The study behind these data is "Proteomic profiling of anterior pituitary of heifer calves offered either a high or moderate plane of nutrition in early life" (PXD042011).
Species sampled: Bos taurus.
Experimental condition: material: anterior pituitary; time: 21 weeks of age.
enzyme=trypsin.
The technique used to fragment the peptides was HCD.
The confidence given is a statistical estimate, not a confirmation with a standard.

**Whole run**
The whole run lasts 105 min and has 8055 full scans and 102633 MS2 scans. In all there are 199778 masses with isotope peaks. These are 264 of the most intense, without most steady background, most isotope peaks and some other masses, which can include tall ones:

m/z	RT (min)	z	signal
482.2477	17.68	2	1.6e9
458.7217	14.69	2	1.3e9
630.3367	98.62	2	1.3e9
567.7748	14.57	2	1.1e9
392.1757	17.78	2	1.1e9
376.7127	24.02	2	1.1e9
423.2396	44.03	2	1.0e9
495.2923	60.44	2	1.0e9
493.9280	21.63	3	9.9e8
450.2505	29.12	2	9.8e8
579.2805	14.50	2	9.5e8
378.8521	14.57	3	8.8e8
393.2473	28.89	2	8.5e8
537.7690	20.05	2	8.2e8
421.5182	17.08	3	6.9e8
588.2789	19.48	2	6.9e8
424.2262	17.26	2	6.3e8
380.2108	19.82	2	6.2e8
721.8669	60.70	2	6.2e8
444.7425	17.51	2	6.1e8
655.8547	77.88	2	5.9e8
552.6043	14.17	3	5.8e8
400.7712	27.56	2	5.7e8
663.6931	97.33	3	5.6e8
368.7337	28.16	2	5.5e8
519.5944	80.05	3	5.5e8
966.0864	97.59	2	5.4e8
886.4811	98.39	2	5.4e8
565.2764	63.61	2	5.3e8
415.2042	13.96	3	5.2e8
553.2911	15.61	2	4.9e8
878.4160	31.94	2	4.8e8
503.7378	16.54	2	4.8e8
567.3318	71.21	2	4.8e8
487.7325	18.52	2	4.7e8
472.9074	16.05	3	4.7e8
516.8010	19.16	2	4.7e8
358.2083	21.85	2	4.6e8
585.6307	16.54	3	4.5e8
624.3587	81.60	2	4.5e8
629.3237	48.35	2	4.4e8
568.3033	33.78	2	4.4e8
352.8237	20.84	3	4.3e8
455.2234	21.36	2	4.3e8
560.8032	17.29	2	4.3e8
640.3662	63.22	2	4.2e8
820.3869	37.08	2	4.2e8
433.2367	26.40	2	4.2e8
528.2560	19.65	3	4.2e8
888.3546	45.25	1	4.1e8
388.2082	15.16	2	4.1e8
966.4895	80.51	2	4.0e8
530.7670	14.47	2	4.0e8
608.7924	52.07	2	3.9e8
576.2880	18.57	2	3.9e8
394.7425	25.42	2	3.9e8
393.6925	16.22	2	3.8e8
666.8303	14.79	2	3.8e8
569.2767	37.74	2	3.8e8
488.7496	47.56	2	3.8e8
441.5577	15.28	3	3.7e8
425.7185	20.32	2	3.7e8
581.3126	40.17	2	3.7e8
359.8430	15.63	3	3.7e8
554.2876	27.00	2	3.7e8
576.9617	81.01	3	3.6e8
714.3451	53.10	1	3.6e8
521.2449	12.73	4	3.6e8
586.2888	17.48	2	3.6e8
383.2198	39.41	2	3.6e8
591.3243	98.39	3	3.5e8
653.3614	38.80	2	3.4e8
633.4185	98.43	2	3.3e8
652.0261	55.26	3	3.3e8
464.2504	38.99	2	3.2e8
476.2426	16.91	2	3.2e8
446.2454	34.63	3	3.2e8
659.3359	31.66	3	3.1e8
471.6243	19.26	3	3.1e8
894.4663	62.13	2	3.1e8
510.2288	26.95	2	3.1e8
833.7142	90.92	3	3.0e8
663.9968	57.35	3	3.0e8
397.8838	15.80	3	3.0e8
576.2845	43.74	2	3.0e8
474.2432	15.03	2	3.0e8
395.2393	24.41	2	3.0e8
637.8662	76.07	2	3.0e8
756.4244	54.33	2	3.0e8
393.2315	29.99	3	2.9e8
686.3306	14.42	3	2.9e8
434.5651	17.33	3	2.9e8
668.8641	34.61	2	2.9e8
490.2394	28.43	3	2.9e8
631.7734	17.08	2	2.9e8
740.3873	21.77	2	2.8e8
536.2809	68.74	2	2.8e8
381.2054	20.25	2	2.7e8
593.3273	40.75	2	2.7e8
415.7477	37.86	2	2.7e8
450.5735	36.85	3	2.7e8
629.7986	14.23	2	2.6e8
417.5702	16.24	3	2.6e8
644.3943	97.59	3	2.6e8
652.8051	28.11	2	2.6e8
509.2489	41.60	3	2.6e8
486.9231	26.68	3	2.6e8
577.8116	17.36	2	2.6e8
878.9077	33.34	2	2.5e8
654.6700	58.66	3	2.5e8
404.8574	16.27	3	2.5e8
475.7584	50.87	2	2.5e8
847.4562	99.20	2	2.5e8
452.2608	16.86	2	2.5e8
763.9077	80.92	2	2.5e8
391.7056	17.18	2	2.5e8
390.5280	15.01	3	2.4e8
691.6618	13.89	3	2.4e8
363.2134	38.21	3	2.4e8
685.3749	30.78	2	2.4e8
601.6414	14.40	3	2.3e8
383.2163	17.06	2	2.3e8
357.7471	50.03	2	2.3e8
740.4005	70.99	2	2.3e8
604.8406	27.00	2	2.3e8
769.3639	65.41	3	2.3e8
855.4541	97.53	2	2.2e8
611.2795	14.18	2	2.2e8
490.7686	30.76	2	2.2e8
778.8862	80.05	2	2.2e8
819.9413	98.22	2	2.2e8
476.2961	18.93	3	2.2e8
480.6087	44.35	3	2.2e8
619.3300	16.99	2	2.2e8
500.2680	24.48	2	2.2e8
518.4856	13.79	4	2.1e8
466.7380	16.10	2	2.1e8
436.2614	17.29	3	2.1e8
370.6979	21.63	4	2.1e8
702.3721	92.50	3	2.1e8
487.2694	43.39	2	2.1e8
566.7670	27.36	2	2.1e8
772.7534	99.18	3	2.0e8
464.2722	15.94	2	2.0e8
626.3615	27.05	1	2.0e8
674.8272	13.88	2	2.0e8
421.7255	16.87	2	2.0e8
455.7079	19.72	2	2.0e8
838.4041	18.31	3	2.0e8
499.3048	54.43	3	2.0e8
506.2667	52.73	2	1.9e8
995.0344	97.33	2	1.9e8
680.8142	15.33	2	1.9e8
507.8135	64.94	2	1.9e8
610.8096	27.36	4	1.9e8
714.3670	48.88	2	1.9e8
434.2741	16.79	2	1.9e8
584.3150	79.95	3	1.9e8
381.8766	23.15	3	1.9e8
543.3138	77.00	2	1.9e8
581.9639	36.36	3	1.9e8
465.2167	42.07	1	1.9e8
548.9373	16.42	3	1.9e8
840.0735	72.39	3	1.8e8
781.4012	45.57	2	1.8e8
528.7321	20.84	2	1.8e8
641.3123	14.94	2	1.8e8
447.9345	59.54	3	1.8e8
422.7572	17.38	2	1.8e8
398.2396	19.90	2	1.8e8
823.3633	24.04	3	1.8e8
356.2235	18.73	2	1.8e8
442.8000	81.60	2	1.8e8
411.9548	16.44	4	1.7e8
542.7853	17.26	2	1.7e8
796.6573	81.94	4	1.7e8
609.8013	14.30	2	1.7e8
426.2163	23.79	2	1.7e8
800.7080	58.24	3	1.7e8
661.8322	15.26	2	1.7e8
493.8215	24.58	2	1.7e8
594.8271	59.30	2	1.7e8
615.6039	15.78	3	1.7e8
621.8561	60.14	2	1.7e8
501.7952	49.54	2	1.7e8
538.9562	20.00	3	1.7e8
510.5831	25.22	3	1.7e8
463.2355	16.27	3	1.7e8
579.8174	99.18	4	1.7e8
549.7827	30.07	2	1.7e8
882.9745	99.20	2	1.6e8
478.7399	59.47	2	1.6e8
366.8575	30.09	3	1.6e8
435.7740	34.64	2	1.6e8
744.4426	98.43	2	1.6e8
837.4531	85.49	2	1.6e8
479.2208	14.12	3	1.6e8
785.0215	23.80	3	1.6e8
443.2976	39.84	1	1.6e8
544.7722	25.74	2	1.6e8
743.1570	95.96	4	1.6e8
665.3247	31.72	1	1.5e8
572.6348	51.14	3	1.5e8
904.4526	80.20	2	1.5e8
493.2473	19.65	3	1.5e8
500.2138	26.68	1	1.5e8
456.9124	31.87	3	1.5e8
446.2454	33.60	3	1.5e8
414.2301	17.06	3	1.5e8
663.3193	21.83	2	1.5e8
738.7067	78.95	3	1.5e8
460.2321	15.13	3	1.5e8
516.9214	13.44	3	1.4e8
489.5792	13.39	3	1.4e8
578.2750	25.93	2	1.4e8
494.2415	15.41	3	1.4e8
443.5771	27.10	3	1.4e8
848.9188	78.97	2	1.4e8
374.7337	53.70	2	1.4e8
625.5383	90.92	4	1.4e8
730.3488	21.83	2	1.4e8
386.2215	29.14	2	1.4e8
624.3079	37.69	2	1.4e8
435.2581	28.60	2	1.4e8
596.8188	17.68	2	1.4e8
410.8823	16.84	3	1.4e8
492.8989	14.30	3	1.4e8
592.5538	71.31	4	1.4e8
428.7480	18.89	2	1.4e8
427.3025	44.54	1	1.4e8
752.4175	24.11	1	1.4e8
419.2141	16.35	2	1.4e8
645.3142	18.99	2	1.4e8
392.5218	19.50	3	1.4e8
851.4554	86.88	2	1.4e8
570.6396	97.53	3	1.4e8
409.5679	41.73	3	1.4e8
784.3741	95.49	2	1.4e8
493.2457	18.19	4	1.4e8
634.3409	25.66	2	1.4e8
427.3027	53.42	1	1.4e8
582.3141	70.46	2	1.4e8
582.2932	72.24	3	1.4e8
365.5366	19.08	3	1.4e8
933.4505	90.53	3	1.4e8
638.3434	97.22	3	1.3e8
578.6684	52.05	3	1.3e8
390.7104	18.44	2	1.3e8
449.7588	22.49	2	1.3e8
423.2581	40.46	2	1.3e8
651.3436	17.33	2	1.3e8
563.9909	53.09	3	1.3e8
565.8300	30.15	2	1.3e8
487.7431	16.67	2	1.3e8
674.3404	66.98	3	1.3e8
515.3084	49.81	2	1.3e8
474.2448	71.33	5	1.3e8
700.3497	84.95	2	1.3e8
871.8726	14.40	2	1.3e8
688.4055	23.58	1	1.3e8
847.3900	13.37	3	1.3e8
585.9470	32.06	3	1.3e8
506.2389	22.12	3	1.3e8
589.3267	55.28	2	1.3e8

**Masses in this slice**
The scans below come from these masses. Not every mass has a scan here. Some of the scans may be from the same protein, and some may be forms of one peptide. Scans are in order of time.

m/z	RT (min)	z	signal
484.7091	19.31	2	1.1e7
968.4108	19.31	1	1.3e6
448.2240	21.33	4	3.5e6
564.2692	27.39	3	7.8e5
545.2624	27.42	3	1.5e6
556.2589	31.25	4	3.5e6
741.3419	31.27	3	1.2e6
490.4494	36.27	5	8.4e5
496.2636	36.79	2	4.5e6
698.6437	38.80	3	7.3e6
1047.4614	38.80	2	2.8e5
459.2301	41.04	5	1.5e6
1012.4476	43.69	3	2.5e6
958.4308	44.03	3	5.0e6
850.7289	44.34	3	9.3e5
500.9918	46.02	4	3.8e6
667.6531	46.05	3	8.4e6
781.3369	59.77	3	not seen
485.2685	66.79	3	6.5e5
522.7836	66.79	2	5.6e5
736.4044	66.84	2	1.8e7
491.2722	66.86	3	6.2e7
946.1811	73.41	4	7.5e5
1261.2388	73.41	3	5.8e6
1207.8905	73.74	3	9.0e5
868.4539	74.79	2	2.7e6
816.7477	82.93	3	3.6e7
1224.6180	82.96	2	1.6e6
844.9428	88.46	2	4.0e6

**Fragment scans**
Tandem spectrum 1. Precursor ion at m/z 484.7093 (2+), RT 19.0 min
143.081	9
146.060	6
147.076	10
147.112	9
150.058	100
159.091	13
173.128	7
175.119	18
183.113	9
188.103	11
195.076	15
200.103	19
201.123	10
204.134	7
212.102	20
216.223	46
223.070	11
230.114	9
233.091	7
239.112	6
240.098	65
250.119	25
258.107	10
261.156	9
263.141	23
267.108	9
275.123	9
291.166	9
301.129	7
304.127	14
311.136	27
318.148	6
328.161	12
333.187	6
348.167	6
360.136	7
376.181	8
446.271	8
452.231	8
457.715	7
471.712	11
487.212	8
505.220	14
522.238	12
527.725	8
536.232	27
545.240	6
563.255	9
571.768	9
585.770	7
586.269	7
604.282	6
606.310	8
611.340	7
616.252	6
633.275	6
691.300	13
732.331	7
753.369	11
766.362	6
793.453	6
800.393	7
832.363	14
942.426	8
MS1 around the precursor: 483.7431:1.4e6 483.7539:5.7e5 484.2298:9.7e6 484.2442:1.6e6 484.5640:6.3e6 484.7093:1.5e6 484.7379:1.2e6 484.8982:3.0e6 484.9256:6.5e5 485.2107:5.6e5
What each peak is: 147.112 y1; 159.091 Imm-W; 250.119 a2; 261.156 y2; 376.181 y3; 487.212 y4-H2O; 505.220 y4; 691.300 y5
Call: NYWEDNK, fairly confident

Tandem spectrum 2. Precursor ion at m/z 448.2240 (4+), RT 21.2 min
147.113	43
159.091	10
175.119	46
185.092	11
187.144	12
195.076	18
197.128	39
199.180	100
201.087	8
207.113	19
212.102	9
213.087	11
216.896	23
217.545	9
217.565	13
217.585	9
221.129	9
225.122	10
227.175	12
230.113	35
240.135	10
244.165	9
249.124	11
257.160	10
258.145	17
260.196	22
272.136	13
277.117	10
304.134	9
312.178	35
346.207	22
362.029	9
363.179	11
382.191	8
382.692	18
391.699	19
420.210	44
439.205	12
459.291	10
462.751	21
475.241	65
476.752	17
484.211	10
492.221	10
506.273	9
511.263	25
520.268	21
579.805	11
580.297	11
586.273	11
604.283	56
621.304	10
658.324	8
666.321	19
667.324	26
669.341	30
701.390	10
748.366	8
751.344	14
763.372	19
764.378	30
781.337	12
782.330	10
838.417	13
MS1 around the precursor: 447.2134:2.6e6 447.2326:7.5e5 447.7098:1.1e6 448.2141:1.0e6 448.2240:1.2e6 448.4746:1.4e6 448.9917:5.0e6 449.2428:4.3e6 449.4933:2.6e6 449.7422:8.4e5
What each peak is: 175.119 y1; 240.135 int(GIS-H2O); 258.145 int(GIS); 312.178 y2; 382.692 b6-H2O++; 391.699 b6++; 420.210 b7++; 475.241 y3; 476.752 b8++; 511.263 b9-H2O++; 520.268 b9++; 586.273 y4-H2O; 604.283 y4; 658.324 b11++; 764.378 b6-H2O
Call: RRPQEDGISFEYHR, confident

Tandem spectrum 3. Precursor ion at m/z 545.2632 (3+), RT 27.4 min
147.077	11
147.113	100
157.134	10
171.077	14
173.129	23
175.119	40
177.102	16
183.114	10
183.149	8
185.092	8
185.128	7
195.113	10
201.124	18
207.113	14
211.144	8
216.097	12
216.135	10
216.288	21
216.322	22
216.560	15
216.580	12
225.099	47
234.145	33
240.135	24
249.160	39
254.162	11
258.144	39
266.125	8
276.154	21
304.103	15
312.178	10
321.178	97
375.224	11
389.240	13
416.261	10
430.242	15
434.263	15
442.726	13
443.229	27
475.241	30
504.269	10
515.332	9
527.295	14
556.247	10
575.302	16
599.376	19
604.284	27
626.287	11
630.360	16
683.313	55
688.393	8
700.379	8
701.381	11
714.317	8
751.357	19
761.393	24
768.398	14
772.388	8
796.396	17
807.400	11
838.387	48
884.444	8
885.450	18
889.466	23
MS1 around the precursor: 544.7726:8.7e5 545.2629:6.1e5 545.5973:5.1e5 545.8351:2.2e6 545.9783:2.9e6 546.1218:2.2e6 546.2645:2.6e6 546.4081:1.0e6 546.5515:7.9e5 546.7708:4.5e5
Compared with scan 2, the neutral mass is about 156.10 Da lighter. Shared peaks include scan 2's y1, y2, y3 and y4.
What each peak is: 175.119 y1; 240.135 int(GIS-H2O); 254.162 b2; 258.144 int(GIS); 312.178 y2; 475.241 y3; 604.284 y4; 626.287 b5; 683.313 b6; 751.357 y5; 768.398 a7; 796.396 b7; 838.387 y6
Call: RPQEDGISFEYHR, confident

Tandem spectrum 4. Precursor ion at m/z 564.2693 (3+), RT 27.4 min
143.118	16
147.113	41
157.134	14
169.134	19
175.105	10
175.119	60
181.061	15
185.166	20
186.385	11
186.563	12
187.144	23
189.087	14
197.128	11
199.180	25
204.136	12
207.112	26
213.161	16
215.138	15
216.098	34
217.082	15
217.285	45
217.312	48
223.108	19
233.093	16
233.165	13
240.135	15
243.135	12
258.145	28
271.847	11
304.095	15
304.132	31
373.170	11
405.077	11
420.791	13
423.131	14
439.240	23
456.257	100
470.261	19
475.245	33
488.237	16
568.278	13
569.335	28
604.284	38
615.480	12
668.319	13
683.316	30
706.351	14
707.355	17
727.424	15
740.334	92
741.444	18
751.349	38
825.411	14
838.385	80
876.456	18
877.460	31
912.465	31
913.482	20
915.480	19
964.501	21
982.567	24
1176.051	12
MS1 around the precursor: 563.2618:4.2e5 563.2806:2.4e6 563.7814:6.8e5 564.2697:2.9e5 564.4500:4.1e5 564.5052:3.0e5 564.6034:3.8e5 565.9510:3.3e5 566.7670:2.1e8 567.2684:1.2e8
Relative to scan 3, the neutral mass is about 57.02 Da heavier. The peaks in common include scan 3's y1, y3, y4, y5 and y6. Moved by the same mass: scan 3's b5 to 683.316, b6 to 740.334.
What each peak is: 175.119 y1; 240.135 int(GIS-H2O); 258.145 int(GIS); 373.170 int(DGIS); 439.240 b3; 475.245 y3; 568.278 b4; 604.284 y4; 683.316 b5; 740.334 b6; 751.349 y5; 838.385 y6
Call: [Carbamidomethyl]-RPQEDGISFEYHR, leaning

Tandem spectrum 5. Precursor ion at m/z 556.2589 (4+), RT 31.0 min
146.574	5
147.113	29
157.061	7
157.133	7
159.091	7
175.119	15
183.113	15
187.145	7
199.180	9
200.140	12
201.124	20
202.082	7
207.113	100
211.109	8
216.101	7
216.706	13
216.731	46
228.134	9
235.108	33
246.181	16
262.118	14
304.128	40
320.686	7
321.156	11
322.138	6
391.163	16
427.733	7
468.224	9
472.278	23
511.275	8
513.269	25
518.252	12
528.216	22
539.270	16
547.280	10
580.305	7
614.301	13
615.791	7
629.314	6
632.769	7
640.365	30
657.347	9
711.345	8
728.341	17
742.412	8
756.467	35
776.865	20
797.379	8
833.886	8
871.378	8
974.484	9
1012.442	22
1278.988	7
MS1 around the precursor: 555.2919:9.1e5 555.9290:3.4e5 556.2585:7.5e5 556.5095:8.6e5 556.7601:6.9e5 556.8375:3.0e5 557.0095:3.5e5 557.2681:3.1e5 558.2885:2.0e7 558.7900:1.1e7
What each peak is: 147.113 y1; 207.113 a2; 235.108 b2; 262.118 int(FN); 304.128 b3-H2O; 322.138 b3; 391.163 b4-H2O; 513.269 y8++; 518.252 y13+++; 614.301 y10++; 657.347 y5; 728.341 y12++; 776.865 y13++; 833.886 y14++; 871.378 b16-H2O++
Call: AYSSFNPPMSDPDRPPC[Carbamidomethyl]RK, confident

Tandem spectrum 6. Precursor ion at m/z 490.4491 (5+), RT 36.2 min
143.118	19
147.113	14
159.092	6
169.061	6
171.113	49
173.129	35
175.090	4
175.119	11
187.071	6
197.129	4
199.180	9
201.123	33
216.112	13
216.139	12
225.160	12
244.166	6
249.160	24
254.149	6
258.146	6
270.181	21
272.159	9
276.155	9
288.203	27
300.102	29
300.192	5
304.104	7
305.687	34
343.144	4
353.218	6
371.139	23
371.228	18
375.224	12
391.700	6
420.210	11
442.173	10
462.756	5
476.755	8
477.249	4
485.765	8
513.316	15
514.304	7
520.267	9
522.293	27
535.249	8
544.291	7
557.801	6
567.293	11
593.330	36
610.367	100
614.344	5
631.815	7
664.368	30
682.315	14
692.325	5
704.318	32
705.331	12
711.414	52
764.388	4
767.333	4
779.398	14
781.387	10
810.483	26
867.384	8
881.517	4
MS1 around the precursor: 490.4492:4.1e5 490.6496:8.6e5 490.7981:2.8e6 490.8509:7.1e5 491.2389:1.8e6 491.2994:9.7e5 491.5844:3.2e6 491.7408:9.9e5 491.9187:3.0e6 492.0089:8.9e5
Relative to scan 2, the neutral mass is about 658.34 Da heavier. The peaks in common include that scan's b6++, b7++, b8++, b9++ and y1.
What each peak is: 175.119 y1; 288.203 y2; 391.700 b6++; 420.210 b7++; 476.755 b8++; 477.249 y7-NH3++; 485.765 y7++; 514.304 y4; 520.267 b9++; 567.293 y8++; 631.815 y9++; 764.388 b6-H2O
Call: RRPQEDGISFEYHRYPELR, fairly confident
Probably mixed in: EGMAAFVEK/2 at m/z 491.24, with 147.113 y1; 187.071 b2; 276.155 y2; 375.224 y3; 522.293 y4; 593.330 y5; 664.368 y6

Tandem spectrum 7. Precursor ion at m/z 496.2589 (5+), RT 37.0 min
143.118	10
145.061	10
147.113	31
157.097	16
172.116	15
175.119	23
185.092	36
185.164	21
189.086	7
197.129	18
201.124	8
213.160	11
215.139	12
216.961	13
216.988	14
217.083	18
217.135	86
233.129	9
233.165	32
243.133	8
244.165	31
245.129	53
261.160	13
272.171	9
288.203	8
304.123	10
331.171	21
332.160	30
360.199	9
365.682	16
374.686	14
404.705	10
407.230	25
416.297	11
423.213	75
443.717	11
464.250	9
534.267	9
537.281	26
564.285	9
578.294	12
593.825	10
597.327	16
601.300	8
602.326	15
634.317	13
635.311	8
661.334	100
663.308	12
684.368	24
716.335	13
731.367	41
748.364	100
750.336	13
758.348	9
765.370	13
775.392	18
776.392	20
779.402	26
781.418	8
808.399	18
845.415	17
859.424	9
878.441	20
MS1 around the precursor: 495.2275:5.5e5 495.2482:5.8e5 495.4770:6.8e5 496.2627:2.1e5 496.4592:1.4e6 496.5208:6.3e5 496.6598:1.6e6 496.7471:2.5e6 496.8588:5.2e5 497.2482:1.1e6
What each peak is: no assignments
Call: no peptide assigned
Several fragments fit a peptide of similar m/z: FPSPEM[Oxidation]IR/2 at m/z 496.75, with 175.119 y1; 245.129 b2; 288.203 y2; 332.160 b3; 564.285 y4; 661.334 y5; 748.364 y6; 845.415 y7

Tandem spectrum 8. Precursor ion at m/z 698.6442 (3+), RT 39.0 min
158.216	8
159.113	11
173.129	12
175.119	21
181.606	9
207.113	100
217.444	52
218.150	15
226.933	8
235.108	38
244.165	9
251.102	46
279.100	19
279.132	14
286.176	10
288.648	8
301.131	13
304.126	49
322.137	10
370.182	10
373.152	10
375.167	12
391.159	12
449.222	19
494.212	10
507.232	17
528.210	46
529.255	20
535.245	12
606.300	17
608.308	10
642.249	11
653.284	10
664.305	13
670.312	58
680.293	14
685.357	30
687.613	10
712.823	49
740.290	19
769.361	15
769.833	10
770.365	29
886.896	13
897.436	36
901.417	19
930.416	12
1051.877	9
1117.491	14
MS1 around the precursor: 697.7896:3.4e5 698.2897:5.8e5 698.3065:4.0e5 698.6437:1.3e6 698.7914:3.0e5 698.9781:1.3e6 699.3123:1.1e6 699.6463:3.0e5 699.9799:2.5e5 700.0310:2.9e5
Relative to scan 5, this peptide measures about 128.10 Da lighter. Recurring here: scan 5's b2 and b3. Moved by the same mass, divided by the ion's charge: that scan's y5 to 529.255 (y4 here), y8++ to 449.222 (y7++ here), y12++ to 664.305 (y11++ here), y13++ to 712.823 (y12++ here).
What each peak is: 175.119 y1; 207.113 a2; 235.108 b2; 251.102 int(YS); 304.126 b3-H2O; 322.137 b3; 391.159 b4-H2O; 449.222 y7++; 528.210 int(PPMSD); 529.255 y4; 664.305 y11++; 685.357 y5; 712.823 y12++; 886.896 y15++; 897.436 y7; 930.416 y16++
Call: AYSSFNPPMSDPDRPPC[Carbamidomethyl]R, confident

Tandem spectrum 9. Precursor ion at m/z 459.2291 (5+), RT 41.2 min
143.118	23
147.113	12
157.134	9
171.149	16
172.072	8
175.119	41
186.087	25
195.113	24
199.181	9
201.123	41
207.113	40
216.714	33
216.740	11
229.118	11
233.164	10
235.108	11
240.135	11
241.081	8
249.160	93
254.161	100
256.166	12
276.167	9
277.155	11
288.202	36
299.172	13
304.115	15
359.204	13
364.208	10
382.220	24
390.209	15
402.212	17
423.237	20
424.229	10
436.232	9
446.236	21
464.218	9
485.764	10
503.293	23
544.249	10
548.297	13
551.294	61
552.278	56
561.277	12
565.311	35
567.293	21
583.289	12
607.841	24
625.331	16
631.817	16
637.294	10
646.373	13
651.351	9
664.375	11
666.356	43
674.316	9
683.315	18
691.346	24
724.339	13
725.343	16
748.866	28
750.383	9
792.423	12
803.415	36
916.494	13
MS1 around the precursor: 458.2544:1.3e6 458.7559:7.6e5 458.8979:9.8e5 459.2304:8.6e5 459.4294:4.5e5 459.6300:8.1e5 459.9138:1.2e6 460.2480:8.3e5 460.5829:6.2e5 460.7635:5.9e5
Against scan 6, this peptide measures about 156.10 Da lighter. Recurring here: scan 6's y1, y2, y7++, y8++ and y9++.
What each peak is: 175.119 y1; 254.161 b2; 288.202 y2; 364.208 b3-H2O; 382.220 b3; 485.764 y7++; 567.293 y8++; 631.817 y9++; 683.315 b6; 748.866 y11++
Call: RPQEDGISFEYHRYPELR, confident
Probably mixed in: RPFFPFHSPSR/3 at m/z 458.91, with 359.204 y3; 446.236 y4; 548.297 b4; 792.423 b6

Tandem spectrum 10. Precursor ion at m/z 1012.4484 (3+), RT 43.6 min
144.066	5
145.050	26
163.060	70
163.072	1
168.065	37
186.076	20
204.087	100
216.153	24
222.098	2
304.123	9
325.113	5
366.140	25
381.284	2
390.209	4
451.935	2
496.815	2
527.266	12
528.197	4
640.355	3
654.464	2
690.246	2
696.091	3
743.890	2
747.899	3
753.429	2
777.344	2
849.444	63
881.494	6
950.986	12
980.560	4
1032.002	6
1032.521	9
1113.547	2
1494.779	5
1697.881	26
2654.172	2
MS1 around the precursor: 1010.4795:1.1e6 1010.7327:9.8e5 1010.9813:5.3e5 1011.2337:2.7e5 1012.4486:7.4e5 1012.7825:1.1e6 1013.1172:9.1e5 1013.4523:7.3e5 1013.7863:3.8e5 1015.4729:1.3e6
What each peak is: 144.066 HexNAc fragment; 168.065 HexNAc-2H2O; 186.076 HexNAc-H2O; 204.087 HexNAc; 366.140 HexHexNAc; 390.209 y3; 527.266 y4; 640.355 y5; 747.899 Y0++; 753.429 y6; 849.444 Y1++; 881.494 y7; 950.986 Y2++; 980.560 y8; 1032.002 Y3++; 1697.881 Y1
Call: GN[Glycan:HexNAc2Hex7]ETIVQLIHNTR, fairly confident

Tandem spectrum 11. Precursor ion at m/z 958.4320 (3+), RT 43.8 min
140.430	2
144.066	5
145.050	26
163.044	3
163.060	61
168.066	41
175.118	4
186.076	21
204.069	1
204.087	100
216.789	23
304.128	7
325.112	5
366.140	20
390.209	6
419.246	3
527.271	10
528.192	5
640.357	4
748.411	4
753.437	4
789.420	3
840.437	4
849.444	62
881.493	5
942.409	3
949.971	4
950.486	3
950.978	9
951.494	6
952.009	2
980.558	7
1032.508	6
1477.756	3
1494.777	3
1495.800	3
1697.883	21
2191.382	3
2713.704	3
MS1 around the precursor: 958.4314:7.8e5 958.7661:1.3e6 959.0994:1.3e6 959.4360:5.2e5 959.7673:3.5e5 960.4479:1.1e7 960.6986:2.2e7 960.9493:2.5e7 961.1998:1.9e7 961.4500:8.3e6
What each peak is: 144.066 HexNAc fragment; 168.066 HexNAc-2H2O; 175.118 y1; 186.076 HexNAc-H2O; 204.087 HexNAc; 366.140 HexHexNAc; 390.209 y3; 527.271 y4; 528.192 Hex2HexNAc; 640.357 y5; 753.437 y6; 849.444 Y1++; 881.493 y7; 950.978 Y2++; 980.558 y8; 1494.777 Y0; 1697.883 Y1
Call: GN[Glycan:HexNAc2Hex6]ETIVQLIHNTR, fairly confident

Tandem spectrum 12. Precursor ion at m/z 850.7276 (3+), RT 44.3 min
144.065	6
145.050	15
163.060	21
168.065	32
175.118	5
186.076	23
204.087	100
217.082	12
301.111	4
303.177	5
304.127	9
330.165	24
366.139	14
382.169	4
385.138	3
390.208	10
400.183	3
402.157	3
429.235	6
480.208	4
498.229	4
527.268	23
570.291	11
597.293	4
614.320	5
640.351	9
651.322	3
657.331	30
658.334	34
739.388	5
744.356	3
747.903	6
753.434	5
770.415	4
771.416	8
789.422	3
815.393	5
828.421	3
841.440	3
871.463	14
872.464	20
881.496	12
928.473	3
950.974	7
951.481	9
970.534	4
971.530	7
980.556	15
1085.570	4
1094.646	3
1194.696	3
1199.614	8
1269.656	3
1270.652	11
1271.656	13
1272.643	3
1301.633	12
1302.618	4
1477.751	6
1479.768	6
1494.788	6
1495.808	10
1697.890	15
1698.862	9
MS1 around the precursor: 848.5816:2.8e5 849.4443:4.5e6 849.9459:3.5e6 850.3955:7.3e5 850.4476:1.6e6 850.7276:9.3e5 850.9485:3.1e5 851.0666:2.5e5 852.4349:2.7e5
What each peak is: 144.065 HexNAc fragment; 168.065 HexNAc-2H2O; 175.118 y1; 186.076 HexNAc-H2O; 204.087 HexNAc; 301.111 b3; 366.139 HexHexNAc; 385.138 b4-NH3; 390.208 y3; 402.157 b4; 498.229 b5-NH3; 527.268 y4; 597.293 b6-NH3; 614.320 b6; 640.351 y5; 747.903 Y0++; 753.434 y6; 881.496 y7; 950.974 Y2++; 951.481 Y2++ isotope; 980.556 y8; 1194.696 y10; 1494.788 Y0; 1697.890 Y1
Call: GN[Glycan:HexNAc2Hex4]ETIVQLIHNTR as its M+1 isotope, fairly confident

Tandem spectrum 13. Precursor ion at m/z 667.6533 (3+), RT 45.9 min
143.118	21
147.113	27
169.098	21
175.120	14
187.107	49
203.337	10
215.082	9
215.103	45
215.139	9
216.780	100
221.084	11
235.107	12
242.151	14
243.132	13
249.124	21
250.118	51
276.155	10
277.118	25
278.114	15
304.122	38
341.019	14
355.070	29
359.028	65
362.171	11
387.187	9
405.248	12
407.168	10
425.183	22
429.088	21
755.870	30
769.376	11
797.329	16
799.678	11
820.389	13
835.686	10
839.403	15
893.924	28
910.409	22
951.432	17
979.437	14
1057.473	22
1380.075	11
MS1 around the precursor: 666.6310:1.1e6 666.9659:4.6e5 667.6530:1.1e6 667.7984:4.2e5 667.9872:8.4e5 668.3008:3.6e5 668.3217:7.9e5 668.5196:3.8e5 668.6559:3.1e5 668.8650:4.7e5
What each peak is: 147.113 y1; 187.107 a2; 215.103 b2; 276.155 y2; 362.171 b3; 387.187 y3-H2O; 755.870 y12++; 893.924 y14++; 951.432 y15++
Call: VDFELESFSERKEEEK, fairly confident

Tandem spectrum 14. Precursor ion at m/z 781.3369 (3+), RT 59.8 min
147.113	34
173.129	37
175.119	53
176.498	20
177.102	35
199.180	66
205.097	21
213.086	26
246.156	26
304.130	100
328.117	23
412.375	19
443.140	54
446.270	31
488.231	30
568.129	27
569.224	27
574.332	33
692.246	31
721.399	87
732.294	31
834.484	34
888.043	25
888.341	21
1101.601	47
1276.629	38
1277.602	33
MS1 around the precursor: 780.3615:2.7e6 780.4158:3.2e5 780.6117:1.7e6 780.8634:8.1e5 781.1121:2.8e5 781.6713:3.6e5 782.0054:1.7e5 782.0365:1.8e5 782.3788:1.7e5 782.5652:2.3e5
What each peak is: 175.119 y1; 246.156 y2; 328.117 int(PDD); 443.140 int(PDDD); 446.270 y4; 574.332 y5; 721.399 y6; 732.294 b7; 834.484 y7; 888.341 b9-H2O; 1276.629 y11
Call: SGSAHEYSSC[Carbamidomethyl]PDDDIFQSLAR, fairly confident

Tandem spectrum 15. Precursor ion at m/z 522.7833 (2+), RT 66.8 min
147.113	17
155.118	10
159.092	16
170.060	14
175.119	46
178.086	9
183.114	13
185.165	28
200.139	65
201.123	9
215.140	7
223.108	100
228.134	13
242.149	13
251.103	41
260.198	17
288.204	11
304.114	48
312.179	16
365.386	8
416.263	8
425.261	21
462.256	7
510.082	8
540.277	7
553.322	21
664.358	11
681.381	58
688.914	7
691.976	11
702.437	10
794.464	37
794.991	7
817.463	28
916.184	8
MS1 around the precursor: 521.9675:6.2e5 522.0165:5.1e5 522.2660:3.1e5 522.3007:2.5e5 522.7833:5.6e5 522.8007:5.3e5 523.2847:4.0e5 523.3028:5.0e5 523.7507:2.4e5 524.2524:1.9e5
What each peak is: 175.119 y1; 223.108 a2; 242.149 int(IQ); 251.103 b2; 312.179 y2; 425.261 y3; 553.322 y4; 664.358 y5-NH3; 681.381 y5; 794.464 y6
Call: SYIQQIHR, confident

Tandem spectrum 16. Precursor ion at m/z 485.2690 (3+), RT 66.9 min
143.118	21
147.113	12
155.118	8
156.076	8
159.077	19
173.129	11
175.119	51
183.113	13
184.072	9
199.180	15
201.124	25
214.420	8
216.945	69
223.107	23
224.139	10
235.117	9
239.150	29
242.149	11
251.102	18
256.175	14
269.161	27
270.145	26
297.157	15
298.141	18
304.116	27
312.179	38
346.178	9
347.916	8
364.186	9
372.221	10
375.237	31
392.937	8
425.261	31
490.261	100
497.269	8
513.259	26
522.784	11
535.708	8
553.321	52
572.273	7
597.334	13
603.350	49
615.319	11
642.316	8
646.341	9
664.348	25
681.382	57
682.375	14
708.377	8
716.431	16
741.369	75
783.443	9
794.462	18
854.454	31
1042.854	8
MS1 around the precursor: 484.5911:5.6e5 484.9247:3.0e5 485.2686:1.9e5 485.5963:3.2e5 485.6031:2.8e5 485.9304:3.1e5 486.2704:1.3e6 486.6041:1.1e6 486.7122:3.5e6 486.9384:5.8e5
Relative to scan 15, the neutral mass is about 409.23 Da heavier. The two peak together, so the shorter may have broken off the longer in the ion source. Recurring here: that scan's y1, y2, y3, y4, y5 and y6.
What each peak is: 156.076 a2; 175.119 y1; 184.072 b2; 269.161 a3; 297.157 b3; 312.179 y2; 346.178 int(ISY-H2O); 364.186 int(ISY); 425.261 y3; 497.269 b5; 522.784 y8++; 553.321 y4; 642.316 b6-H2O; 664.348 y5-NH3; 681.382 y5; 794.462 y6
Call: NS[Dehydrated]LISYIQQIHR, leaning; alternatively NSLIS[Dehydrated]YIQQIHR, doubtful
Positional isomers that this scan does not fully resolve.

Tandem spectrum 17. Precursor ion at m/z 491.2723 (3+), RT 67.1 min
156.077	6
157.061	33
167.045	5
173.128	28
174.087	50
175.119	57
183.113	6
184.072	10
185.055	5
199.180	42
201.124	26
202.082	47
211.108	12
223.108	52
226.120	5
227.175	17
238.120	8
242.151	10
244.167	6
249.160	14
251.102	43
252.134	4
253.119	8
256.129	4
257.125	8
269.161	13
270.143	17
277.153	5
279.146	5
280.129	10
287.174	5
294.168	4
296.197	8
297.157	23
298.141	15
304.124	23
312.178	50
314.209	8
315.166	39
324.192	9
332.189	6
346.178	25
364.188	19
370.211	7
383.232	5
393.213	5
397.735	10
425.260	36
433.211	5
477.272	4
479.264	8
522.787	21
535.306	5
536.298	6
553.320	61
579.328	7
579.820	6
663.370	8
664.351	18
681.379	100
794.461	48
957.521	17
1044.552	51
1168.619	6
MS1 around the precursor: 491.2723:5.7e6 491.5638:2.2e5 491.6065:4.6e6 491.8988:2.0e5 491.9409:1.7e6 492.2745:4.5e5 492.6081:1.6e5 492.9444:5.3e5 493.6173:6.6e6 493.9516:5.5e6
Relative to scan 15, this peptide measures about 427.24 Da heavier. The peaks in common include that scan's y1, y2, y3, y4, y5 and y6.
What each peak is: 173.128 int(SL-CO); 174.087 a2; 175.119 y1; 183.113 int(SL-H2O); 184.072 b2-H2O; 185.055 b2-NH3; 199.180 int(LI-CO); 201.124 int(SL); 202.082 b2; 223.108 int(SY-CO); 227.175 int(LI); 242.151 int(IQ); 249.160 int(YI-CO); 251.102 int(SY); 257.125 int(QQ); 277.153 int(YI); 287.174 a3; 294.168 y2-H2O; 296.197 int(SLI-H2O); 297.157 b3-H2O; 298.141 b3-NH3; 312.178 y2; 314.209 int(SLI); 315.166 b3; 346.178 int(ISY-H2O); 364.188 int(ISY); 370.211 int(IQQ); 397.735 y6++; 425.260 y3; 477.272 int(LISY); 479.264 y7++; 522.787 y8++; 535.306 y4-H2O; 536.298 y4-NH3; 553.320 y4; 579.328 y9++; 664.351 y5-NH3; 681.379 y5; 794.461 y6; 957.521 y7; 1044.552 y8
Call: NSLISYIQQIHR, confident

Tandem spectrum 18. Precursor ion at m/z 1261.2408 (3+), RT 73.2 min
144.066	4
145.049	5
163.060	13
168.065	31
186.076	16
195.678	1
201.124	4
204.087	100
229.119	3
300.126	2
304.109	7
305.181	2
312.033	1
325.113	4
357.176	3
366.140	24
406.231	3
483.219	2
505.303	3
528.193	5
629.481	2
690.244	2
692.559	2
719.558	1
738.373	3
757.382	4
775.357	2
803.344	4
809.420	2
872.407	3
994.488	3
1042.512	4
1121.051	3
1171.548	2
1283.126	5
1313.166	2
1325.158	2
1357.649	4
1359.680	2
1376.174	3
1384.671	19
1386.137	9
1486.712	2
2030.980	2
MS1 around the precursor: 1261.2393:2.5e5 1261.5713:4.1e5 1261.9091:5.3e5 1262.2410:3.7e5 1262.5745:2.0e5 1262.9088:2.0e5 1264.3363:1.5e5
What each peak is: 144.066 HexNAc fragment; 168.065 HexNAc-2H2O; 186.076 HexNAc-H2O; 201.124 a2; 204.087 HexNAc; 229.119 b2; 300.126 int(QGN); 305.181 y3; 357.176 b3; 366.140 HexHexNAc; 406.231 y4; 505.303 y5; 528.193 Hex2HexNAc; 738.373 b7; 757.382 y7; 809.420 b8; 872.407 y8; 994.488 b10; 1042.512 y10; 1171.548 y11; 1283.126 Y0++; 1357.649 y13; 1384.671 Y1++
Call: DLQGNPIAN[Glycan:HexNAc2Hex5]ATLSVEGIDHDVTSAK, fairly confident

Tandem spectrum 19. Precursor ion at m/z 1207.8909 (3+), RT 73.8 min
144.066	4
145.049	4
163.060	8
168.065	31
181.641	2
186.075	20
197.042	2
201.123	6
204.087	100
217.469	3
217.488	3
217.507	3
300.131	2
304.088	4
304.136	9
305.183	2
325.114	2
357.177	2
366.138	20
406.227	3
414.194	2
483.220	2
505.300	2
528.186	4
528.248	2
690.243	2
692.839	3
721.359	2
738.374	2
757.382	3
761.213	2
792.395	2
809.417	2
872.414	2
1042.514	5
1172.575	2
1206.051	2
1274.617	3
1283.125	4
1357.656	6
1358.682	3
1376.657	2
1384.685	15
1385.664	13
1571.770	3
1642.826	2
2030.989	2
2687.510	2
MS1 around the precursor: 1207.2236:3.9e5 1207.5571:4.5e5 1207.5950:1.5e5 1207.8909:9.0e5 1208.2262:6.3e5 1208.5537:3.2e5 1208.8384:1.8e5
What each peak is: 144.066 HexNAc fragment; 168.065 HexNAc-2H2O; 186.075 HexNAc-H2O; 201.123 a2; 204.087 HexNAc; 300.131 int(QGN); 305.183 y3; 357.177 b3; 366.138 HexHexNAc; 406.227 y4; 414.194 b4; 505.300 y5; 528.186 Hex2HexNAc; 528.248 b5; 721.359 b7-NH3; 738.374 b7; 757.382 y7; 792.395 b8-NH3; 809.417 b8; 872.414 y8; 1042.514 y10; 1283.125 Y0++; 1357.656 y13; 1384.685 Y1++; 1571.770 y15; 1642.826 y16
Call: DLQGNPIAN[Glycan:HexNAc2Hex4]ATLSVEGIDHDVTSAK as its M+2 isotope, fairly confident

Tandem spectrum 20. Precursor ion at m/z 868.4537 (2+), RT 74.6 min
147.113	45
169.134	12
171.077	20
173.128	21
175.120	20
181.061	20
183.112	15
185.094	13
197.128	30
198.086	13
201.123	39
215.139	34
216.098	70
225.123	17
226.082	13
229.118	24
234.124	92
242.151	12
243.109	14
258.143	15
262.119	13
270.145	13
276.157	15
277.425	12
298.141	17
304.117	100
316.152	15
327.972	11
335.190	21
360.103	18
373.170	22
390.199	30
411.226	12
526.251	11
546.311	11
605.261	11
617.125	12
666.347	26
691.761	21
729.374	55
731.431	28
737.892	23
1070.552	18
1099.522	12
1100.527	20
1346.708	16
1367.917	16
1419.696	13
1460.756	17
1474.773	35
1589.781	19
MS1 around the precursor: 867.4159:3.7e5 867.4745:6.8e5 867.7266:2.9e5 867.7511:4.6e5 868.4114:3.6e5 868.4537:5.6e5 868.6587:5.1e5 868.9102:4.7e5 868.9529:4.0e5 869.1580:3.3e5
What each peak is: 147.113 y1; 234.124 a2; 258.143 y2-H2O; 262.119 b2; 276.157 y2; 373.170 y3-NH3; 390.199 y3; 666.347 y5; 729.374 y12-NH3++; 737.892 y12++; 1070.552 b9; 1346.708 b11; 1460.756 b12; 1474.773 y12; 1589.781 b13
Call: NFPDLDRIVYINEK, fairly confident

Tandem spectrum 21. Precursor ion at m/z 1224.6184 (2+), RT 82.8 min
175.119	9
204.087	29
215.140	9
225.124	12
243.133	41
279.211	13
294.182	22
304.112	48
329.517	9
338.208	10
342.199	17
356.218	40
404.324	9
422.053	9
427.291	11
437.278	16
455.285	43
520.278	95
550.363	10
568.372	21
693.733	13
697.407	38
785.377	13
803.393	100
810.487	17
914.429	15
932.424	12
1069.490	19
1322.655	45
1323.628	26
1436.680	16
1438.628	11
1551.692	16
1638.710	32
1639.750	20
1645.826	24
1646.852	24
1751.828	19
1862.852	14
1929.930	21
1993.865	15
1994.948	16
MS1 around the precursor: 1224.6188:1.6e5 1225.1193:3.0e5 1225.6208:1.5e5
What each peak is: 215.140 a2; 225.124 b2-H2O; 243.133 b2; 294.182 y2; 338.208 b3-H2O; 342.199 int(VLE); 356.218 b3; 427.291 a4; 437.278 b4-H2O; 455.285 b4; 520.278 y4; 550.363 b5-H2O; 568.372 b5; 697.407 b6; 785.377 y7-H2O; 803.393 y7; 810.487 b7; 914.429 y8-H2O; 932.424 y8; 1069.490 y9; 1322.655 y12; 1436.680 y13; 1551.692 y14; 1638.710 y15; 1645.826 b15; 1751.828 y16; 1862.852 y17-H2O
Call: ELLVLELSDNPGVHEPGEPEFK, confident

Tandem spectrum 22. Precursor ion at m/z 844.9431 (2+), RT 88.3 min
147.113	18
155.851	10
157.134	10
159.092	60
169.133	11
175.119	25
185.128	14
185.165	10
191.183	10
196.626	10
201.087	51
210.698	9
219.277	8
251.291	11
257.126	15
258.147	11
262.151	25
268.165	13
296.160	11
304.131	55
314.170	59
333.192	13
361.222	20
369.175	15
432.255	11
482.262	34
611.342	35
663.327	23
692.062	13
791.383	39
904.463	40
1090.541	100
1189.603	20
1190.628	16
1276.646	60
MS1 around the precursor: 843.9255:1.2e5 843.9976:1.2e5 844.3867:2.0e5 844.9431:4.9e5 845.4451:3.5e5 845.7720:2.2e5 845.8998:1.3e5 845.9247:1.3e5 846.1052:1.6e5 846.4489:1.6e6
What each peak is: 157.134 int(AL-CO); 159.092 Imm-W; 175.119 y1; 185.128 int(AL); 201.087 b2; 262.151 y2; 296.160 b3-H2O; 314.170 b3; 361.222 y3; 432.255 y4; 482.262 b5-H2O; 663.327 y6; 791.383 y7; 904.463 y8; 1090.541 y9; 1189.603 y10; 1276.646 y11
Call: EALVSVWLQC[Carbamidomethyl]AAVSR, confident

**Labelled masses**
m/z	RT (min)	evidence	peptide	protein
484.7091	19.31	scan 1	NYWEDNK	CPE
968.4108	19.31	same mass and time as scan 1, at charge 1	NYWEDNK	CPE
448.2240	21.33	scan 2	RRPQEDGISFEYHR	CPE
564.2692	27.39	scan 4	[Carbamidomethyl]-RPQEDGISFEYHR (uncertain)	CPE, if the peptide is right
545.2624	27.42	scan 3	RPQEDGISFEYHR	CPE
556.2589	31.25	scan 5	AYSSFNPPMSDPDRPPC[Carbamidomethyl]RK	CPE
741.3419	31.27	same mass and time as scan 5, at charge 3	AYSSFNPPMSDPDRPPC[Carbamidomethyl]RK	CPE
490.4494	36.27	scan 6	RRPQEDGISFEYHRYPELR	CPE
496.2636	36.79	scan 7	no label	-
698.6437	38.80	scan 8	AYSSFNPPMSDPDRPPC[Carbamidomethyl]R	CPE
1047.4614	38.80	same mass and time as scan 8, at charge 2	AYSSFNPPMSDPDRPPC[Carbamidomethyl]R	CPE
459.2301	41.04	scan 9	RPQEDGISFEYHRYPELR	CPE
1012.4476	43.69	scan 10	GN[Glycan:HexNAc2Hex7]ETIVQLIHNTR	CPE
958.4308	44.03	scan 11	GN[Glycan:HexNAc2Hex6]ETIVQLIHNTR	CPE
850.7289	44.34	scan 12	GN[Glycan:HexNAc2Hex4]ETIVQLIHNTR as its M+1 isotope	CPE
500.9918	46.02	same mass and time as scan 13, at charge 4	VDFELESFSERKEEEK	CPE
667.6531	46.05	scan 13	VDFELESFSERKEEEK	CPE
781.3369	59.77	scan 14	SGSAHEYSSC[Carbamidomethyl]PDDDIFQSLAR	CPE
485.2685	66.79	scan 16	NS[Dehydrated]LISYIQQIHR (uncertain)	CPE, if the peptide is right
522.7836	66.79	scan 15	SYIQQIHR	CPE
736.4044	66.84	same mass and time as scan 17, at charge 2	NSLISYIQQIHR	CPE
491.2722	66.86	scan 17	NSLISYIQQIHR	CPE
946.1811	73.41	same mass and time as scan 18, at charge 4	DLQGNPIAN[Glycan:HexNAc2Hex5]ATLSVEGIDHDVTSAK	CPE
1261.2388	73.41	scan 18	DLQGNPIAN[Glycan:HexNAc2Hex5]ATLSVEGIDHDVTSAK	CPE
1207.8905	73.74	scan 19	DLQGNPIAN[Glycan:HexNAc2Hex4]ATLSVEGIDHDVTSAK as its M+2 isotope	CPE
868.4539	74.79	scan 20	NFPDLDRIVYINEK	CPE
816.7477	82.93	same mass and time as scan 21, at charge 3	ELLVLELSDNPGVHEPGEPEFK	CPE
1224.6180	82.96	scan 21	ELLVLELSDNPGVHEPGEPEFK	CPE
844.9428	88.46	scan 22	EALVSVWLQC[Carbamidomethyl]AAVSR	CPE

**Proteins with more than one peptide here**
- Scans 1, 2, 3, 5, 6, 8, 9, 10, 11, 12, 13, 14, 15, 17, 18, 19, 20, 21 and 22: 16 peptides of Carboxypeptidase E (CPE, P04836). These scans cover residues 41-74, 86-107, 137-149, 189-202, 262-301, 355-373, 381-405 and 444-459 of its 475 residues. Scans 4 and 16 may belong here too.